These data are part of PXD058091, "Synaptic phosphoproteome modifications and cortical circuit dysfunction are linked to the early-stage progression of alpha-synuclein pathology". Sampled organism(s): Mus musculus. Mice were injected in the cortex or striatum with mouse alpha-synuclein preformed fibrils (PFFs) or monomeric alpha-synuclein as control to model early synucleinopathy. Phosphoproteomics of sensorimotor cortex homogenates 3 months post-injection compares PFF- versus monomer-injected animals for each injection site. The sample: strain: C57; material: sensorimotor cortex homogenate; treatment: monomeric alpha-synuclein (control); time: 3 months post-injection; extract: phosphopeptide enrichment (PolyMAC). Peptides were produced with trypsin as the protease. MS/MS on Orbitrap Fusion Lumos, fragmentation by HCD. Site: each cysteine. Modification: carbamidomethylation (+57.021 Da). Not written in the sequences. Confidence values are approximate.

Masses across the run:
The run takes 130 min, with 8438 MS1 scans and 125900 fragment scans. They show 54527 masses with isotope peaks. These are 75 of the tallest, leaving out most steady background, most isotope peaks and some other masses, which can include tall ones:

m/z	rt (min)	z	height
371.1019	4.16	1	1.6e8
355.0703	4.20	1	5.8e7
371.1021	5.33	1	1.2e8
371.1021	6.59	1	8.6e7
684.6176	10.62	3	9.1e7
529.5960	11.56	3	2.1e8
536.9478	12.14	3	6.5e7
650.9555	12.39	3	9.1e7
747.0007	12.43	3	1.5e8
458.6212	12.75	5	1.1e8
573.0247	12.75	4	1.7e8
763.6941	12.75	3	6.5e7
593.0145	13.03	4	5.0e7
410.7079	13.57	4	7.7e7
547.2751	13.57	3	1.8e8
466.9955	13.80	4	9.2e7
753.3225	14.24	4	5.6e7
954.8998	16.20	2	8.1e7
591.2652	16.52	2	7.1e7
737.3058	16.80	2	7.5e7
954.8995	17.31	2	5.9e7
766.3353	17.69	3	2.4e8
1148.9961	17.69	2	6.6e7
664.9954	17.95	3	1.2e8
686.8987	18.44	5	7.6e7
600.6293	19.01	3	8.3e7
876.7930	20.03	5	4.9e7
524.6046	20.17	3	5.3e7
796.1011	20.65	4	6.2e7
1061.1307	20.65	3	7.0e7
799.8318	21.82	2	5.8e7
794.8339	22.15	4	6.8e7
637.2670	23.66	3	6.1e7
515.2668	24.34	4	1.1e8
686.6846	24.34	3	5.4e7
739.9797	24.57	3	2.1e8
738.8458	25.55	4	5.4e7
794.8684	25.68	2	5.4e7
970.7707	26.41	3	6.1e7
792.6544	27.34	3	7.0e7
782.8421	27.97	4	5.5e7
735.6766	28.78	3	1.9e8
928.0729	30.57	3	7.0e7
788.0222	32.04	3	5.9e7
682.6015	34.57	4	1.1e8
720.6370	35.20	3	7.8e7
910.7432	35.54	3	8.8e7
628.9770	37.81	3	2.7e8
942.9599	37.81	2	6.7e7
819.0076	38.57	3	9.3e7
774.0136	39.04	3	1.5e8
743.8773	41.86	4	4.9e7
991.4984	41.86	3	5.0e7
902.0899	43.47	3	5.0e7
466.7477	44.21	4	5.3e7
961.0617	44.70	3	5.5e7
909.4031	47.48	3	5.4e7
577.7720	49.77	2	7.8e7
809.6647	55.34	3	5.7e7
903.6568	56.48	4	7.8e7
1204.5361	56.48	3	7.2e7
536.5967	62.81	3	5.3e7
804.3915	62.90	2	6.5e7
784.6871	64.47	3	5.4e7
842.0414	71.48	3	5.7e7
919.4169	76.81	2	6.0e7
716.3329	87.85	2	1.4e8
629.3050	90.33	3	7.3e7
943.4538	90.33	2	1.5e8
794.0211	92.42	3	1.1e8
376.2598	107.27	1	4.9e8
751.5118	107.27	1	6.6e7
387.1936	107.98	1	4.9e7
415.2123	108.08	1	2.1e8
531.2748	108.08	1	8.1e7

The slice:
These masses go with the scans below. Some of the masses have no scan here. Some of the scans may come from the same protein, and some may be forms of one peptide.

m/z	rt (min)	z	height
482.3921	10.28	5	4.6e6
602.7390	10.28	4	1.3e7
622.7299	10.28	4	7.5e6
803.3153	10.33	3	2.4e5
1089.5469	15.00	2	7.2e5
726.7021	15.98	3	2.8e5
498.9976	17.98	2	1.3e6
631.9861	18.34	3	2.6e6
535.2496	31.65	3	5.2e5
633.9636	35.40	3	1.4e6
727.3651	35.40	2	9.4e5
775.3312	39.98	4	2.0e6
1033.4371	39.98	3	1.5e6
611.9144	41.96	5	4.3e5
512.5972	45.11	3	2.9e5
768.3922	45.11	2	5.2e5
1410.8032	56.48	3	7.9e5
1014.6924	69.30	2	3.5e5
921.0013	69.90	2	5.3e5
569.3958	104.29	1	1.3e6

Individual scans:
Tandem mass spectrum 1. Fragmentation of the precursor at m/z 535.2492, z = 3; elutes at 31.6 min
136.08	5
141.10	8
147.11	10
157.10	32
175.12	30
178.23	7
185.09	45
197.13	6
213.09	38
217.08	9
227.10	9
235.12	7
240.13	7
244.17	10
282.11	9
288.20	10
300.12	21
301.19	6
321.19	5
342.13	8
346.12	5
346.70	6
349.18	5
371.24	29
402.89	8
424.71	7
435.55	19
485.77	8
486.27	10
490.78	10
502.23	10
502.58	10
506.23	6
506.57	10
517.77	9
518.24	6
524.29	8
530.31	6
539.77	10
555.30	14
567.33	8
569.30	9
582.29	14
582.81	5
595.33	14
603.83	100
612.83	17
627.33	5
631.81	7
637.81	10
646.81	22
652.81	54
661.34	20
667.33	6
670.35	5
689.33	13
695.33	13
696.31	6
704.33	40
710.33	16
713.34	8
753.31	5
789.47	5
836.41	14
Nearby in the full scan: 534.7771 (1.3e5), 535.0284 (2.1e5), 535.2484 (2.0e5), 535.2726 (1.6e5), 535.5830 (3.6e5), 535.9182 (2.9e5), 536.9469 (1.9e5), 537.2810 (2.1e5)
Hits:
1. SPDPEMVPRGS[Phospho]PVR (prob. 99%)
Labelled peaks: 603.83 -> y11-H3PO4²⁺ | 652.81 -> y11²⁺ | 185.09 -> b2 | 213.09 -> internal PD | 157.10 -> a2 | 175.12 -> y1 | 371.24 -> y3 | 300.12 -> b3 | 661.34 -> y12-H3PO4²⁺ | 435.55 -> y11³⁺ | 710.33 -> y12²⁺ | 555.30 -> y10-H3PO4²⁺ | 539.77 -> y9²⁺ | 490.78 -> y9-H3PO4²⁺ | 282.11 -> b3-H2O | 227.10 -> internal PE | 342.13 -> internal DPE | 424.71 -> y7²⁺ | 197.13 -> internal VP

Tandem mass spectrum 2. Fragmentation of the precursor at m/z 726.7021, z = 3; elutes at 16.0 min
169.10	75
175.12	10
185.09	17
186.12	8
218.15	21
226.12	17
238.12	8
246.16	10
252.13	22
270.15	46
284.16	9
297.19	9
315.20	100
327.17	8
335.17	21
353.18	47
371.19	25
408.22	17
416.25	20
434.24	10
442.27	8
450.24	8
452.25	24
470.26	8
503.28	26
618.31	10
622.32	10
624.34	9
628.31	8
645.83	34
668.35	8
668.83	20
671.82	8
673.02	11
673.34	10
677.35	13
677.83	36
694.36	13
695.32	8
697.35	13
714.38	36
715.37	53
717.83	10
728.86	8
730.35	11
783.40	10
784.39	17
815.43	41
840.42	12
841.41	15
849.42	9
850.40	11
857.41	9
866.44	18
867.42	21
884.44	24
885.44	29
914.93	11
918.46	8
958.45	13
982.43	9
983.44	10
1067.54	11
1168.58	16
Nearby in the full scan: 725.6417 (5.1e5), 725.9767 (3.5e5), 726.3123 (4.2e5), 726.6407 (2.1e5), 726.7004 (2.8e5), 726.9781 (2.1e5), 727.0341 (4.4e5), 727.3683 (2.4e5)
Hits:
1. GKSASS[Phospho]PKPDTKVPQATAEAK (prob. 25%)
2. GKSASSPKPDT[Phospho]KVPQATAEAK (prob. 15%)
3. GKSAS[Phospho]SPKPDTKVPQATAEAK (prob. 10%)
4. GKS[Phospho]ASSPKPDTKVPQATAEAK (prob. 5%)
The peaks do not settle the modification site.
Labelled peaks, taking the likeliest candidate: 169.10 -> b2-NH3 | 815.43 -> y8 | 218.15 -> y2 | 408.22 -> y8²⁺ | 673.34 -> b13-H2O²⁺ | 186.12 -> b2 | 327.17 -> b4-NH3

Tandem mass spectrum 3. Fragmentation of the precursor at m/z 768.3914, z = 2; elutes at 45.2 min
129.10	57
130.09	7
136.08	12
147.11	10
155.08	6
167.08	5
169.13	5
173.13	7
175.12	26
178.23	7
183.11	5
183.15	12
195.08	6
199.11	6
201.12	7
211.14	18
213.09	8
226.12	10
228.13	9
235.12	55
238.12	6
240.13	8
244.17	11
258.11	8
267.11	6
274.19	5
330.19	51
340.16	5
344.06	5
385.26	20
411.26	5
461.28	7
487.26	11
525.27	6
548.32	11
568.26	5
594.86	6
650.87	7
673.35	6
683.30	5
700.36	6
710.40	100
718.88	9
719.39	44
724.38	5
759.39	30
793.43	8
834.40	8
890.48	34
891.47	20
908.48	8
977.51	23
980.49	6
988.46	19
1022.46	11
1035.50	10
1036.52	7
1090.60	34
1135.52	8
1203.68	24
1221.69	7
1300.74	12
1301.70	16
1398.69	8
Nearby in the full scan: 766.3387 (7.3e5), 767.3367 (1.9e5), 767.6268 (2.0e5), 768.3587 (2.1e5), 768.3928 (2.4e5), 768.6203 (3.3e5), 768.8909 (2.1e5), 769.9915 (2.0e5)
Hits:
1. HPLLSPGGPQS[Phospho]PLR (prob. 99%)
Labelled peaks: 235.12 -> b2 | 330.19 -> b3-H2O | 719.39 -> precursor-H3PO4²⁺ | 890.48 -> y9-H3PO4 | 1090.60 -> y11-H3PO4 | 759.39 -> precursor-H2O²⁺ | 175.12 -> y1 | 1203.68 -> y12-H3PO4 | 977.51 -> y10-H3PO4 | 385.26 -> y3 | 988.46 -> y9 | 211.14 -> internal PL | 1300.74 -> y13-H3PO4 | 183.15 -> internal PL-CO | 548.32 -> b5 | 226.12 -> internal PQ | 793.43 -> y8-H3PO4 | 834.40 -> y7 | 1398.69 -> y13 | 201.12 -> internal LS | 461.28 -> b4 | 650.87 -> y13-H3PO4²⁺ | 173.13 -> internal LS-CO | 155.08 -> internal PG | 340.16 -> internal GGPQ | 183.11 -> internal LS-H2O | 411.26 -> internal PLLS

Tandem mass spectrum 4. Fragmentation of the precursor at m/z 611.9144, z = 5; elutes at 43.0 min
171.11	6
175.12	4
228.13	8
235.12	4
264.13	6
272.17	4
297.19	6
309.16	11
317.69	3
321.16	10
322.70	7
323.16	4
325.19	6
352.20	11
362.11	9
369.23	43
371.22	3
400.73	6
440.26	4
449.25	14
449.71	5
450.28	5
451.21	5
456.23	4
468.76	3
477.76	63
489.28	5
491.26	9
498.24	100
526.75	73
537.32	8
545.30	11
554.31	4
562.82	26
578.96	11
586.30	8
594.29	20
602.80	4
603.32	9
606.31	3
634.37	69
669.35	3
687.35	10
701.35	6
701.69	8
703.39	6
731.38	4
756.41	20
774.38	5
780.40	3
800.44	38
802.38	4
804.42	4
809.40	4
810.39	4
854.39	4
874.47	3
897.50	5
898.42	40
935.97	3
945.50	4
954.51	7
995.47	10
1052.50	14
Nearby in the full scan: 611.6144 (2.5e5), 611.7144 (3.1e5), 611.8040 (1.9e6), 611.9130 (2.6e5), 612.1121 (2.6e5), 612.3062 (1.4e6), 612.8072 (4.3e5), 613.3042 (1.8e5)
Hits:
1. TAWTENARPSETEPAPPTPKPPPPPPHR (prob. 45%)
2. LNLDSFSSTSRLGHPPPPGASGVYQAFPR (prob. 10%)
The evidence is split between these peptides.
Labelled peaks, taking the likeliest candidate: 586.30 -> y5-NH3 | 175.12 -> y1 | 780.40 -> y7-NH3

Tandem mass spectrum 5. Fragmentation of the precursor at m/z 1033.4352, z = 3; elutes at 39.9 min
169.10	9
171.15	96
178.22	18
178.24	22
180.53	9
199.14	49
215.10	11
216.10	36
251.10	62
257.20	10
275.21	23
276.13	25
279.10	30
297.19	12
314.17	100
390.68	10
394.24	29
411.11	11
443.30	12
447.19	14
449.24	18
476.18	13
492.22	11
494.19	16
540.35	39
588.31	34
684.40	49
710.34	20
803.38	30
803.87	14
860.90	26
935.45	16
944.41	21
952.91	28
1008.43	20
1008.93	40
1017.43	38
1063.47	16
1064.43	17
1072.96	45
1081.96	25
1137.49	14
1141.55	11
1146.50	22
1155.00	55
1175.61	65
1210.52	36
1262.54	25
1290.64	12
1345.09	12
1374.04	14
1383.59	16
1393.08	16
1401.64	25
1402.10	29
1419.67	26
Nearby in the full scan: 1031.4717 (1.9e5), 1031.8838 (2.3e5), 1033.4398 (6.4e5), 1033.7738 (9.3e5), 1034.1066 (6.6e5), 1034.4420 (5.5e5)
Hits:
1. VVDYSQFQES[Phospho]DDADEDYGRDSGPPAKK (prob. 99%)
Labelled peaks: 314.17 -> b3 | 171.15 -> a2 | 1175.61 -> y11 | 251.10 -> internal YS | 1155.00 -> y21-H3PO4²⁺ | 684.40 -> y7 | 199.14 -> b2 | 540.35 -> y5 | 1017.43 -> y19-H3PO4²⁺ | 216.10 -> internal SQ | 588.31 -> y11²⁺ | 279.10 -> internal DY | 803.38 -> y15²⁺ | 394.24 -> internal PPAK | 952.91 -> y18-H3PO4²⁺ | 1419.67 -> y13 | 860.90 -> y16²⁺ | 1262.54 -> y23-H3PO4²⁺ | 276.13 -> internal QF | 275.21 -> y2 | 710.34 -> y13²⁺ | 494.19 -> internal DYSQ | 1393.08 -> y24²⁺ | 1290.64 -> y12 | 297.19 -> internal PAK | 443.30 -> y4 | 257.20 -> y2-H2O | 169.10 -> internal PA

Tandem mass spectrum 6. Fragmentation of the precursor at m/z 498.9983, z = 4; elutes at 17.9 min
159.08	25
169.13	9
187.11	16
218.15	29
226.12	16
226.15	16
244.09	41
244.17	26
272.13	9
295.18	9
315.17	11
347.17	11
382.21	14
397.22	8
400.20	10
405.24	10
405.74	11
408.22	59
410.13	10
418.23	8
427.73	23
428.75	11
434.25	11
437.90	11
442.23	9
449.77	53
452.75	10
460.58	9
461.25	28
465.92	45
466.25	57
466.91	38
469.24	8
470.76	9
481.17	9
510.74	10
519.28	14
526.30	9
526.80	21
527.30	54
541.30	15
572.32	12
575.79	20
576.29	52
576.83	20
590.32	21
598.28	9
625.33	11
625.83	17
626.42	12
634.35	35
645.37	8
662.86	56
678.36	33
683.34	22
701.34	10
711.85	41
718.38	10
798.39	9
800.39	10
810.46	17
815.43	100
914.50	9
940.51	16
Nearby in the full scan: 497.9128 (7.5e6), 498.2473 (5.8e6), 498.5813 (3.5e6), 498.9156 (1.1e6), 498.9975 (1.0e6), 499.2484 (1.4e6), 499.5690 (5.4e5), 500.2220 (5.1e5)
Hits:
1. SASS[Phospho]PKPDTKVPQATAEAK (prob. 80%)
2. SAS[Phospho]SPKPDTKVPQATAEAK (prob. 15%)
The peaks do not settle the modification site.
Labelled peaks, taking the likeliest candidate: 815.43 -> y8 | 408.22 -> y8²⁺ | 678.36 -> y13²⁺ | 218.15 -> y2 | 159.08 -> b2 | 590.32 -> y6 | 541.30 -> internal PDTKV | 519.28 -> y5 | 572.32 -> y11²⁺ | 718.38 -> y7 | 701.34 -> y7-NH3 | 798.39 -> y8-NH3 | 598.28 -> internal PQATAE | 272.13 -> internal AEA | 914.50 -> y9 | 418.23 -> y4 | 469.24 -> internal PQATA

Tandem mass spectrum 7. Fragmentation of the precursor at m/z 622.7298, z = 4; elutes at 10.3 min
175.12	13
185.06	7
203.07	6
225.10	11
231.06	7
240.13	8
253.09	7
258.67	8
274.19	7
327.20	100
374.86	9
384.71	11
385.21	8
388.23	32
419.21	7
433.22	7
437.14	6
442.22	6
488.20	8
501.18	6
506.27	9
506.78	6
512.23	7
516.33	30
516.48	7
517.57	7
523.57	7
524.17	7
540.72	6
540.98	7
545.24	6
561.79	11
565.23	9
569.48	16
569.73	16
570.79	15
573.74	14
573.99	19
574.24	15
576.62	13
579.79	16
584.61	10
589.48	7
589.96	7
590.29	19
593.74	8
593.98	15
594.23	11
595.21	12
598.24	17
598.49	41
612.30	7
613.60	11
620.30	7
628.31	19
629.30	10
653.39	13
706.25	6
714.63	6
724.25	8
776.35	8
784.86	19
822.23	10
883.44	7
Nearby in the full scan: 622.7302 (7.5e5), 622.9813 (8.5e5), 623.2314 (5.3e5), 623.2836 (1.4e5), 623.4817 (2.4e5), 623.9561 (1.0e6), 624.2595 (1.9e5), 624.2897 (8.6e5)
Hits:
1. DDS[Phospho]HSAEDS[Phospho]EDEKDDHKNVR (prob. 60%)
2. DDSHS[Phospho]AEDS[Phospho]EDEKDDHKNVR (prob. 40%)
The peaks do not settle the modification site.
Labelled peaks, taking the likeliest candidate: 327.20 -> y5²⁺ | 598.49 -> precursor-H3PO4⁴⁺ iso1 | 388.23 -> y3 | 516.33 -> y4 | 628.31 -> y10²⁺ | 784.86 -> y13-H3PO4²⁺ | 598.24 -> precursor-H3PO4⁴⁺ | 570.79 -> y9²⁺ | 653.39 -> y5 | 175.12 -> y1 | 595.21 -> b6-H3PO4 | 561.79 -> y9-H2O²⁺ | 384.71 -> y6²⁺ | 225.10 -> internal HS | 822.23 -> b7 | 506.27 -> y8²⁺ | 724.25 -> b7-H3PO4 | 258.67 -> y4²⁺ | 488.20 -> internal DEKD | 274.19 -> y2 | 433.22 -> y7-H2O²⁺ | 883.44 -> y7 | 419.21 -> y10³⁺ | 253.09 -> internal DH | 231.06 -> b2 | 524.17 -> b5-H3PO4 | 437.14 -> b4-H3PO4 | 442.22 -> y7²⁺ | 203.07 -> a2

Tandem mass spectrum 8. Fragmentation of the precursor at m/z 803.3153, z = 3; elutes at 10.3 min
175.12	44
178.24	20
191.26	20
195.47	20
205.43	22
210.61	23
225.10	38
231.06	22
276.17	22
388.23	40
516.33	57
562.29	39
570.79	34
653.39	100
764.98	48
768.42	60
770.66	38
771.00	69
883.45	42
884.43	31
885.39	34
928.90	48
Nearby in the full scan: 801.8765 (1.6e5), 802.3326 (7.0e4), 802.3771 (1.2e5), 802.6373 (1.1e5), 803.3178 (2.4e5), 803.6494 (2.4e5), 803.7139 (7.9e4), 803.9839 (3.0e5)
Hits:
1. DDSHS[Phospho]AEDSEDEKDDHKNVR (prob. 40%)
2. DDSHSAEDS[Phospho]EDEKDDHKNVR (prob. 25%)
3. DDS[Phospho]HSAEDSEDEKDDHKNVR (prob. 20%)
The peaks do not settle the modification site.
Labelled peaks, taking the likeliest candidate: 653.39 -> y5 | 771.00 -> precursor-H3PO4³⁺ iso1 | 768.42 -> y6 | 516.33 -> y4 | 175.12 -> y1 | 883.45 -> y7 | 388.23 -> y3 | 562.29 -> y9-NH3²⁺ | 225.10 -> internal SH | 770.66 -> precursor-H3PO4³⁺ | 570.79 -> y9²⁺ | 885.39 -> y15-NH3²⁺ | 231.06 -> b2

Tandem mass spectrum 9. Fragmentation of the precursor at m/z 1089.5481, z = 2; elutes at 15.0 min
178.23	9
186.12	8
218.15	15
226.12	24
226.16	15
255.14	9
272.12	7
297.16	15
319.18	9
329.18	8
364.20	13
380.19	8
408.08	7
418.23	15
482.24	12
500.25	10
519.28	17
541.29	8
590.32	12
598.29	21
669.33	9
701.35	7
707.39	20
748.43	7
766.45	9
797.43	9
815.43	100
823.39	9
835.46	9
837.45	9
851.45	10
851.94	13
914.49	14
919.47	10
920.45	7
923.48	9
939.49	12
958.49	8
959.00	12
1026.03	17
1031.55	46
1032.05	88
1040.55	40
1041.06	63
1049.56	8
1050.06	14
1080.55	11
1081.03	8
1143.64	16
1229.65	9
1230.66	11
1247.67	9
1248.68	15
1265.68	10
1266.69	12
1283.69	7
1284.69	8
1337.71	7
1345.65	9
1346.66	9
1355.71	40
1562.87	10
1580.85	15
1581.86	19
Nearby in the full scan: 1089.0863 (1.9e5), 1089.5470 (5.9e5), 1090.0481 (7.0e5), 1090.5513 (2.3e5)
Hits:
1. GKS[Phospho]ASSPKPDTKVPQATAEAK (prob. 50%)
2. GKSASS[Phospho]PKPDTKVPQATAEAK (prob. 35%)
3. GKSAS[Phospho]SPKPDTKVPQATAEAK (prob. 10%)
The peaks do not settle the modification site.
Labelled peaks, taking the likeliest candidate: 815.43 -> y8 | 1041.06 -> precursor-H3PO4²⁺ iso1 | 1040.55 -> precursor-H3PO4²⁺ | 1355.71 -> y13 | 598.29 -> internal PQATAE | 1581.86 -> y15 iso1 | 519.28 -> y5 | 1143.64 -> y11 | 1580.85 -> y15 | 297.16 -> internal PQA | 218.15 -> y2 | 418.23 -> y4 | 914.49 -> y9 | 1266.69 -> b13-H3PO4 iso1 | 590.32 -> y6 | 1080.55 -> precursor-H2O²⁺ | 1265.68 -> b13-H3PO4 | 1562.87 -> y15-H2O | 500.25 -> b6-H3PO4 | 1346.66 -> b13-H2O iso1 | 1345.65 -> b13-H2O | 797.43 -> y8-H2O | 255.14 -> b3-H3PO4 | 541.29 -> internal PDTKV | 1081.03 -> precursor-NH3²⁺ | 329.18 -> y3-H2O | 186.12 -> b2 | 1337.71 -> y13-H2O | 272.12 -> internal SSP | 701.35 -> y7-NH3

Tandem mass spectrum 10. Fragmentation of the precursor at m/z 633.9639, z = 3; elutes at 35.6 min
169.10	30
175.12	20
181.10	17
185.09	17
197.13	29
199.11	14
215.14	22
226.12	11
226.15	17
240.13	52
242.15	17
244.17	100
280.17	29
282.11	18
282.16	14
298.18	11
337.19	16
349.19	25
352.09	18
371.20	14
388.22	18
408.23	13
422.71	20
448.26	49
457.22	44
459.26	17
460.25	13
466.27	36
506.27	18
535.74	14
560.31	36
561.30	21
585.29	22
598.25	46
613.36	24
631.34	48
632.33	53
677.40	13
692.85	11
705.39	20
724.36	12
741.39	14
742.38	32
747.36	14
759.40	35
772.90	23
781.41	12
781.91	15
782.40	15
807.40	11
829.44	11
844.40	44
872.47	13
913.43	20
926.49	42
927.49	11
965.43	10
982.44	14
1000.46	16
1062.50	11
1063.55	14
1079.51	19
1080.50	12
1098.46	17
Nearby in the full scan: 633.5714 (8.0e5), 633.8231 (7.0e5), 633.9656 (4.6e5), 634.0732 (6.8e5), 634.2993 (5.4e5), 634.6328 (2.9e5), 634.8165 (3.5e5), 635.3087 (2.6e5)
Hits:
1. PAPTVPAAPSS[Phospho]PDATSEPK (prob. 90%)
2. PAPTVPAAPS[Phospho]SPDATSEPK (prob. 5%)
The peaks do not settle the modification site.
Labelled peaks, taking the likeliest candidate: 244.17 -> y2 | 240.13 -> internal PAA | 448.26 -> b5-H2O | 598.25 -> y11²⁺ | 844.40 -> y8 | 457.22 -> y9-H3PO4²⁺ | 466.27 -> b5 | 169.10 -> b2 | 280.17 -> internal PTV-H2O | 349.19 -> b4-H2O | 705.39 -> b8 | 913.43 -> y9-H3PO4 | 422.71 -> y8²⁺ | 352.09 -> internal PSS[Phospho] | 226.15 -> y2-H2O | 1000.46 -> y10-H3PO4 | 337.19 -> internal PAAP | 747.36 -> y7 | 677.40 -> a8 | 298.18 -> internal PTV

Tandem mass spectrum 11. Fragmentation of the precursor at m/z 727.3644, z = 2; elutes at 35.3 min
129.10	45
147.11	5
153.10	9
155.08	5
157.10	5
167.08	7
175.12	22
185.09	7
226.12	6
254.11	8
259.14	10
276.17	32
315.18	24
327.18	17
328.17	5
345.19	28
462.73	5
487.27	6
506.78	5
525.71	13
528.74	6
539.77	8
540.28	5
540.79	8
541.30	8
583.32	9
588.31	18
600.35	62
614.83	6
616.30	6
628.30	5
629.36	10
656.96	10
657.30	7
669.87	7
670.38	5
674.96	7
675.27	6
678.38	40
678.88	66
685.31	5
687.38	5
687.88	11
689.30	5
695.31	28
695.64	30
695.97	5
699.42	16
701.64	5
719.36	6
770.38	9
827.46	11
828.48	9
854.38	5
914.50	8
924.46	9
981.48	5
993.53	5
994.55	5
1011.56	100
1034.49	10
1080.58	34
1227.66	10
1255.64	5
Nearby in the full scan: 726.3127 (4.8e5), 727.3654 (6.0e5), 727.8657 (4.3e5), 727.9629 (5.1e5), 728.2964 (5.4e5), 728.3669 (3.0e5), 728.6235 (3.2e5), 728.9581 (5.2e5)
Hits:
1. KFS[Phospho]PSQVPVQTR (prob. 99%)
Labelled peaks: 1011.56 -> y9 | 600.35 -> y5 | 678.38 -> precursor-H3PO4²⁺ | 1080.58 -> b10-H3PO4 | 276.17 -> b2 | 345.19 -> b3-H3PO4 | 175.12 -> y1 | 699.42 -> y6 | 259.14 -> b2-NH3 | 1227.66 -> y11-H3PO4 | 583.32 -> y5-NH3 | 914.50 -> y8 | 540.79 -> b10-H3PO4²⁺ | 167.08 -> internal PS-H2O | 185.09 -> internal PS | 854.38 -> b7 | 157.10 -> internal PS-CO

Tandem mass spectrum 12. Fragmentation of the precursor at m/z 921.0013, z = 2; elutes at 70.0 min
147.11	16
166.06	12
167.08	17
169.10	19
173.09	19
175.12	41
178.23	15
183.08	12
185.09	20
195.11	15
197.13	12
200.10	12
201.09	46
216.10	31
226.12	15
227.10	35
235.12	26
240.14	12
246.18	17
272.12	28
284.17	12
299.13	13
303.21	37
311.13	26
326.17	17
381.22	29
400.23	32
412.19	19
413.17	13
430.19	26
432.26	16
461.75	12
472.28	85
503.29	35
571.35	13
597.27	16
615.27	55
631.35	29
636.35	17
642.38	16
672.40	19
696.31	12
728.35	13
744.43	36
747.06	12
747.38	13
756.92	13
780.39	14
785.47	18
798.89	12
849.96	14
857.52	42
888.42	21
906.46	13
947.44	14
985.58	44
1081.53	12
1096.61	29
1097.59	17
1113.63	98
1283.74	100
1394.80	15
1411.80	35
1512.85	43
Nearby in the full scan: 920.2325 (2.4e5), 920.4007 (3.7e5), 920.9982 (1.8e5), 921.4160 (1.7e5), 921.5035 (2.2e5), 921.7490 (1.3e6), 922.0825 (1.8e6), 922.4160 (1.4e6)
Hits:
1. [Acetyl]-ASQTQGIQQLLQAEKR (prob. 99%)
Labelled peaks: 1283.74 -> y11 | 1113.63 -> y9 | 615.27 -> b6 | 201.09 -> b2 | 985.58 -> y8 | 1512.85 -> y13 | 857.52 -> y7 | 175.12 -> y1 | 303.21 -> y2 | 744.43 -> y6 | 503.29 -> y4 | 1411.80 -> y12 | 216.10 -> internal SQ | 1096.61 -> y9-NH3 | 631.35 -> y5 | 430.19 -> b4 | 311.13 -> b3-H2O | 173.09 -> a2 | 412.19 -> b4-H2O | 642.38 -> y11²⁺ | 432.26 -> y3 | 756.92 -> y13²⁺ | 728.35 -> b7 | 413.17 -> b4-NH3 | 183.08 -> b2-H2O | 200.10 -> internal QA

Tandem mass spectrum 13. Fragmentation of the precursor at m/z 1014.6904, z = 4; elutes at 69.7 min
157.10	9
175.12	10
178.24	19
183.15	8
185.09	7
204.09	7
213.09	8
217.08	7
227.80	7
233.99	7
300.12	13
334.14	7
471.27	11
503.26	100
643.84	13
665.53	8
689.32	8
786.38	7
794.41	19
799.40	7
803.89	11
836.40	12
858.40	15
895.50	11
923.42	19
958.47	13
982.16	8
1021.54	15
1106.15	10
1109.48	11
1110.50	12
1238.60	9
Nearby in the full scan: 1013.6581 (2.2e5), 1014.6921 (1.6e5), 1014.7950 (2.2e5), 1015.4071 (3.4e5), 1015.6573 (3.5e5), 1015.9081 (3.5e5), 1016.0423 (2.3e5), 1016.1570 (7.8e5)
Hits:
1. SPDPEMVPRGS[Phospho]PVRHS[Phospho]PPELSQEEFGESFADPGSSR selected as M+1 (prob. 40%)
2. SPDPEMVPRGS[Phospho]PVRHSPPELS[Phospho]QEEFGESFADPGSSR selected as M+1 (prob. 10%)
3. SPDPEMVPRGSPVRHS[Phospho]PPELS[Phospho]QEEFGESFADPGSSR selected as M+1 (prob. 5%)
The peaks do not settle the modification site.
Labelled peaks, taking the likeliest candidate: 503.26 -> y5 | 923.42 -> y9 | 300.12 -> b3 | 1109.48 -> y11 | 175.12 -> y1 | 157.10 -> a2 | 689.32 -> y7 | 213.09 -> internal PD | 334.14 -> internal EFG | 185.09 -> b2 | 217.08 -> internal ES

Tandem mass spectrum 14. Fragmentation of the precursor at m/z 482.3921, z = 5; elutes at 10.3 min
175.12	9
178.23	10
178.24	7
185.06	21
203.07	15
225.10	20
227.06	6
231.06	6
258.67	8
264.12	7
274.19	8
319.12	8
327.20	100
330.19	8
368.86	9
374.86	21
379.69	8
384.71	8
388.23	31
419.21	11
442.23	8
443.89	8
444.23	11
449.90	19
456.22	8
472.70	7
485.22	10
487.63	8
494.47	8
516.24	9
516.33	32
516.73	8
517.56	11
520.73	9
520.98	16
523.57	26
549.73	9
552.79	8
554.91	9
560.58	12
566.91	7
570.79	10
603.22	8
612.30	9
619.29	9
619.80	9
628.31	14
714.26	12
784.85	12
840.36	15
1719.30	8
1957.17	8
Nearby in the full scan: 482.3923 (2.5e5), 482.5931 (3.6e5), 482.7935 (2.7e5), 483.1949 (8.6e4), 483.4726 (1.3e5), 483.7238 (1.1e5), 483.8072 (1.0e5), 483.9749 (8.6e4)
Hits:
1. DDSHSAEDS[Phospho]EDEKDDHKNVR (prob. 85%)
2. DDSHS[Phospho]AEDSEDEKDDHKNVR (prob. 10%)
3. DDS[Phospho]HSAEDSEDEKDDHKNVR (prob. 5%)
The peaks do not settle the modification site.
Labelled peaks, taking the likeliest candidate: 327.20 -> y5²⁺ | 516.33 -> y4 | 388.23 -> y3 | 225.10 -> internal SH | 203.07 -> a2 | 628.31 -> y10²⁺ | 784.85 -> y13-H3PO4²⁺ | 714.26 -> b13-H3PO4²⁺ | 419.21 -> y10³⁺ | 570.79 -> y9²⁺ | 175.12 -> y1 | 384.71 -> y6²⁺ | 258.67 -> y4²⁺ | 442.23 -> y7²⁺ | 274.19 -> y2 | 231.06 -> b2

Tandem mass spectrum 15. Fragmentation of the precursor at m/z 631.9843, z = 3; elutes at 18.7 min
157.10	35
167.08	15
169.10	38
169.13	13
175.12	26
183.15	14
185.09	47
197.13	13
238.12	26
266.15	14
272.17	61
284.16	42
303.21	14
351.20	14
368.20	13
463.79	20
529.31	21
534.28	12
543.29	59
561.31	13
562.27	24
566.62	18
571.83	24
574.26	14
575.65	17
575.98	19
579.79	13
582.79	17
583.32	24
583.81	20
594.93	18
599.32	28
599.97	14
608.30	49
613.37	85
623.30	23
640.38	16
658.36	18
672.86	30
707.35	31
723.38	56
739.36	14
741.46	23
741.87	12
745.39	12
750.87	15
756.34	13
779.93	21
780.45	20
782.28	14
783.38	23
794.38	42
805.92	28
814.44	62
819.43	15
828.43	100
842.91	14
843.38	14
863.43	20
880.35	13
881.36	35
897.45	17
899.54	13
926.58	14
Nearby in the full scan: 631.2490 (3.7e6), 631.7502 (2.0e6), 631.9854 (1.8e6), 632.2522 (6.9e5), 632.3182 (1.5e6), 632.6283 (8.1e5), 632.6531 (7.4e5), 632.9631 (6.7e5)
Hits:
1. APS[Phospho]LTSDSEGKKPAQAVK (prob. 90%)
Labelled peaks: 613.37 -> y6 | 814.44 -> y16-H3PO4²⁺ | 723.38 -> y14²⁺ | 608.30 -> y17³⁺ | 169.10 -> b2 | 672.86 -> y13²⁺ | 599.32 -> precursor-H3PO4³⁺ | 238.12 -> b3-H3PO4 | 571.83 -> y11²⁺ | 741.46 -> y7 | 779.93 -> y15²⁺ | 463.79 -> y9²⁺ | 863.43 -> y16²⁺ | 351.20 -> b4-H3PO4 | 926.58 -> y9 | 368.20 -> internal PAQA

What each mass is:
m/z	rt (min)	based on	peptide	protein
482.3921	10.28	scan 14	DDSHSAEDS[Phospho]EDEKDDHKNVR (site uncertain)	Nucks1
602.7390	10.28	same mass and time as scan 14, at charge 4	DDSHSAEDS[Phospho]EDEKDDHKNVR (site uncertain)	Nucks1
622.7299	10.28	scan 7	DDS[Phospho]HSAEDS[Phospho]EDEKDDHKNVR (site uncertain)	Nucks1
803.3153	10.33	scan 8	DDSHS[Phospho]AEDSEDEKDDHKNVR (site uncertain)	Nucks1
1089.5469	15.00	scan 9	GKS[Phospho]ASSPKPDTKVPQATAEAK (site uncertain)	Cend1
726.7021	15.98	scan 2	GKSASS[Phospho]PKPDTKVPQATAEAK (only a guess)	Cend1, if the peptide is right
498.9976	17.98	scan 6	SASS[Phospho]PKPDTKVPQATAEAK (site uncertain)	Cend1
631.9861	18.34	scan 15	APS[Phospho]LTSDSEGKKPAQAVK	Sec16a
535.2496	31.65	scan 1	SPDPEMVPRGS[Phospho]PVR	Sec16a
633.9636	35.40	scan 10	PAPTVPAAPSS[Phospho]PDATSEPK (site uncertain)	Cend1
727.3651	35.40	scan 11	KFS[Phospho]PSQVPVQTR	Camsap3
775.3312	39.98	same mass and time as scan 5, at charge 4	VVDYSQFQES[Phospho]DDADEDYGRDSGPPAKK	Nucks1
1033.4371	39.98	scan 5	VVDYSQFQES[Phospho]DDADEDYGRDSGPPAKK	Nucks1
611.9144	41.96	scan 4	TAWTENARPSETEPAPPTPKPPPPPPHR (only a guess)	-
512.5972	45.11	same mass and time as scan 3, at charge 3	HPLLSPGGPQS[Phospho]PLR	Camsap3
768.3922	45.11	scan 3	HPLLSPGGPQS[Phospho]PLR	Camsap3
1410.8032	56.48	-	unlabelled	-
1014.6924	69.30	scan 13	SPDPEMVPRGS[Phospho]PVRHS[Phospho]PPELSQEEFGESFADPGSSR selected as M+1 (only a guess)	Sec16a, if the peptide is right
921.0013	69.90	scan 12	[Acetyl]-ASQTQGIQQLLQAEKR	Atp6v1g2
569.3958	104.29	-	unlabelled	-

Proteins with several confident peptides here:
- Scans 1 and 15: 2 peptides of Protein transport protein Sec16A (Sec16a, E9QAT4). These scans cover residues 2043-2056 and 2099-2116 of its 2357 residues. Scan 13 may belong here too.
- Scans 3 and 11: 2 peptides of Calmodulin-regulated spectrin-associated protein 3 (Camsap3, Q80VC9). These scans cover residues 358-371 and 810-821 of its 1252 residues.
- Scans 5, 7, 8 and 14: 2 peptides of Nuclear ubiquitous casein and cyclin-dependent kinase substrate 1 (Nucks1, Q80XU3). These scans cover residues 10-36 and 71-90 of its 234 residues.
- Scans 6, 9 and 10: 3 peptides of Cell cycle exit and neuronal differentiation protein 1 (Cend1, Q9JKC6). These scans cover residues 5-25 and 80-98 of its 149 residues. Scan 2 may belong here too.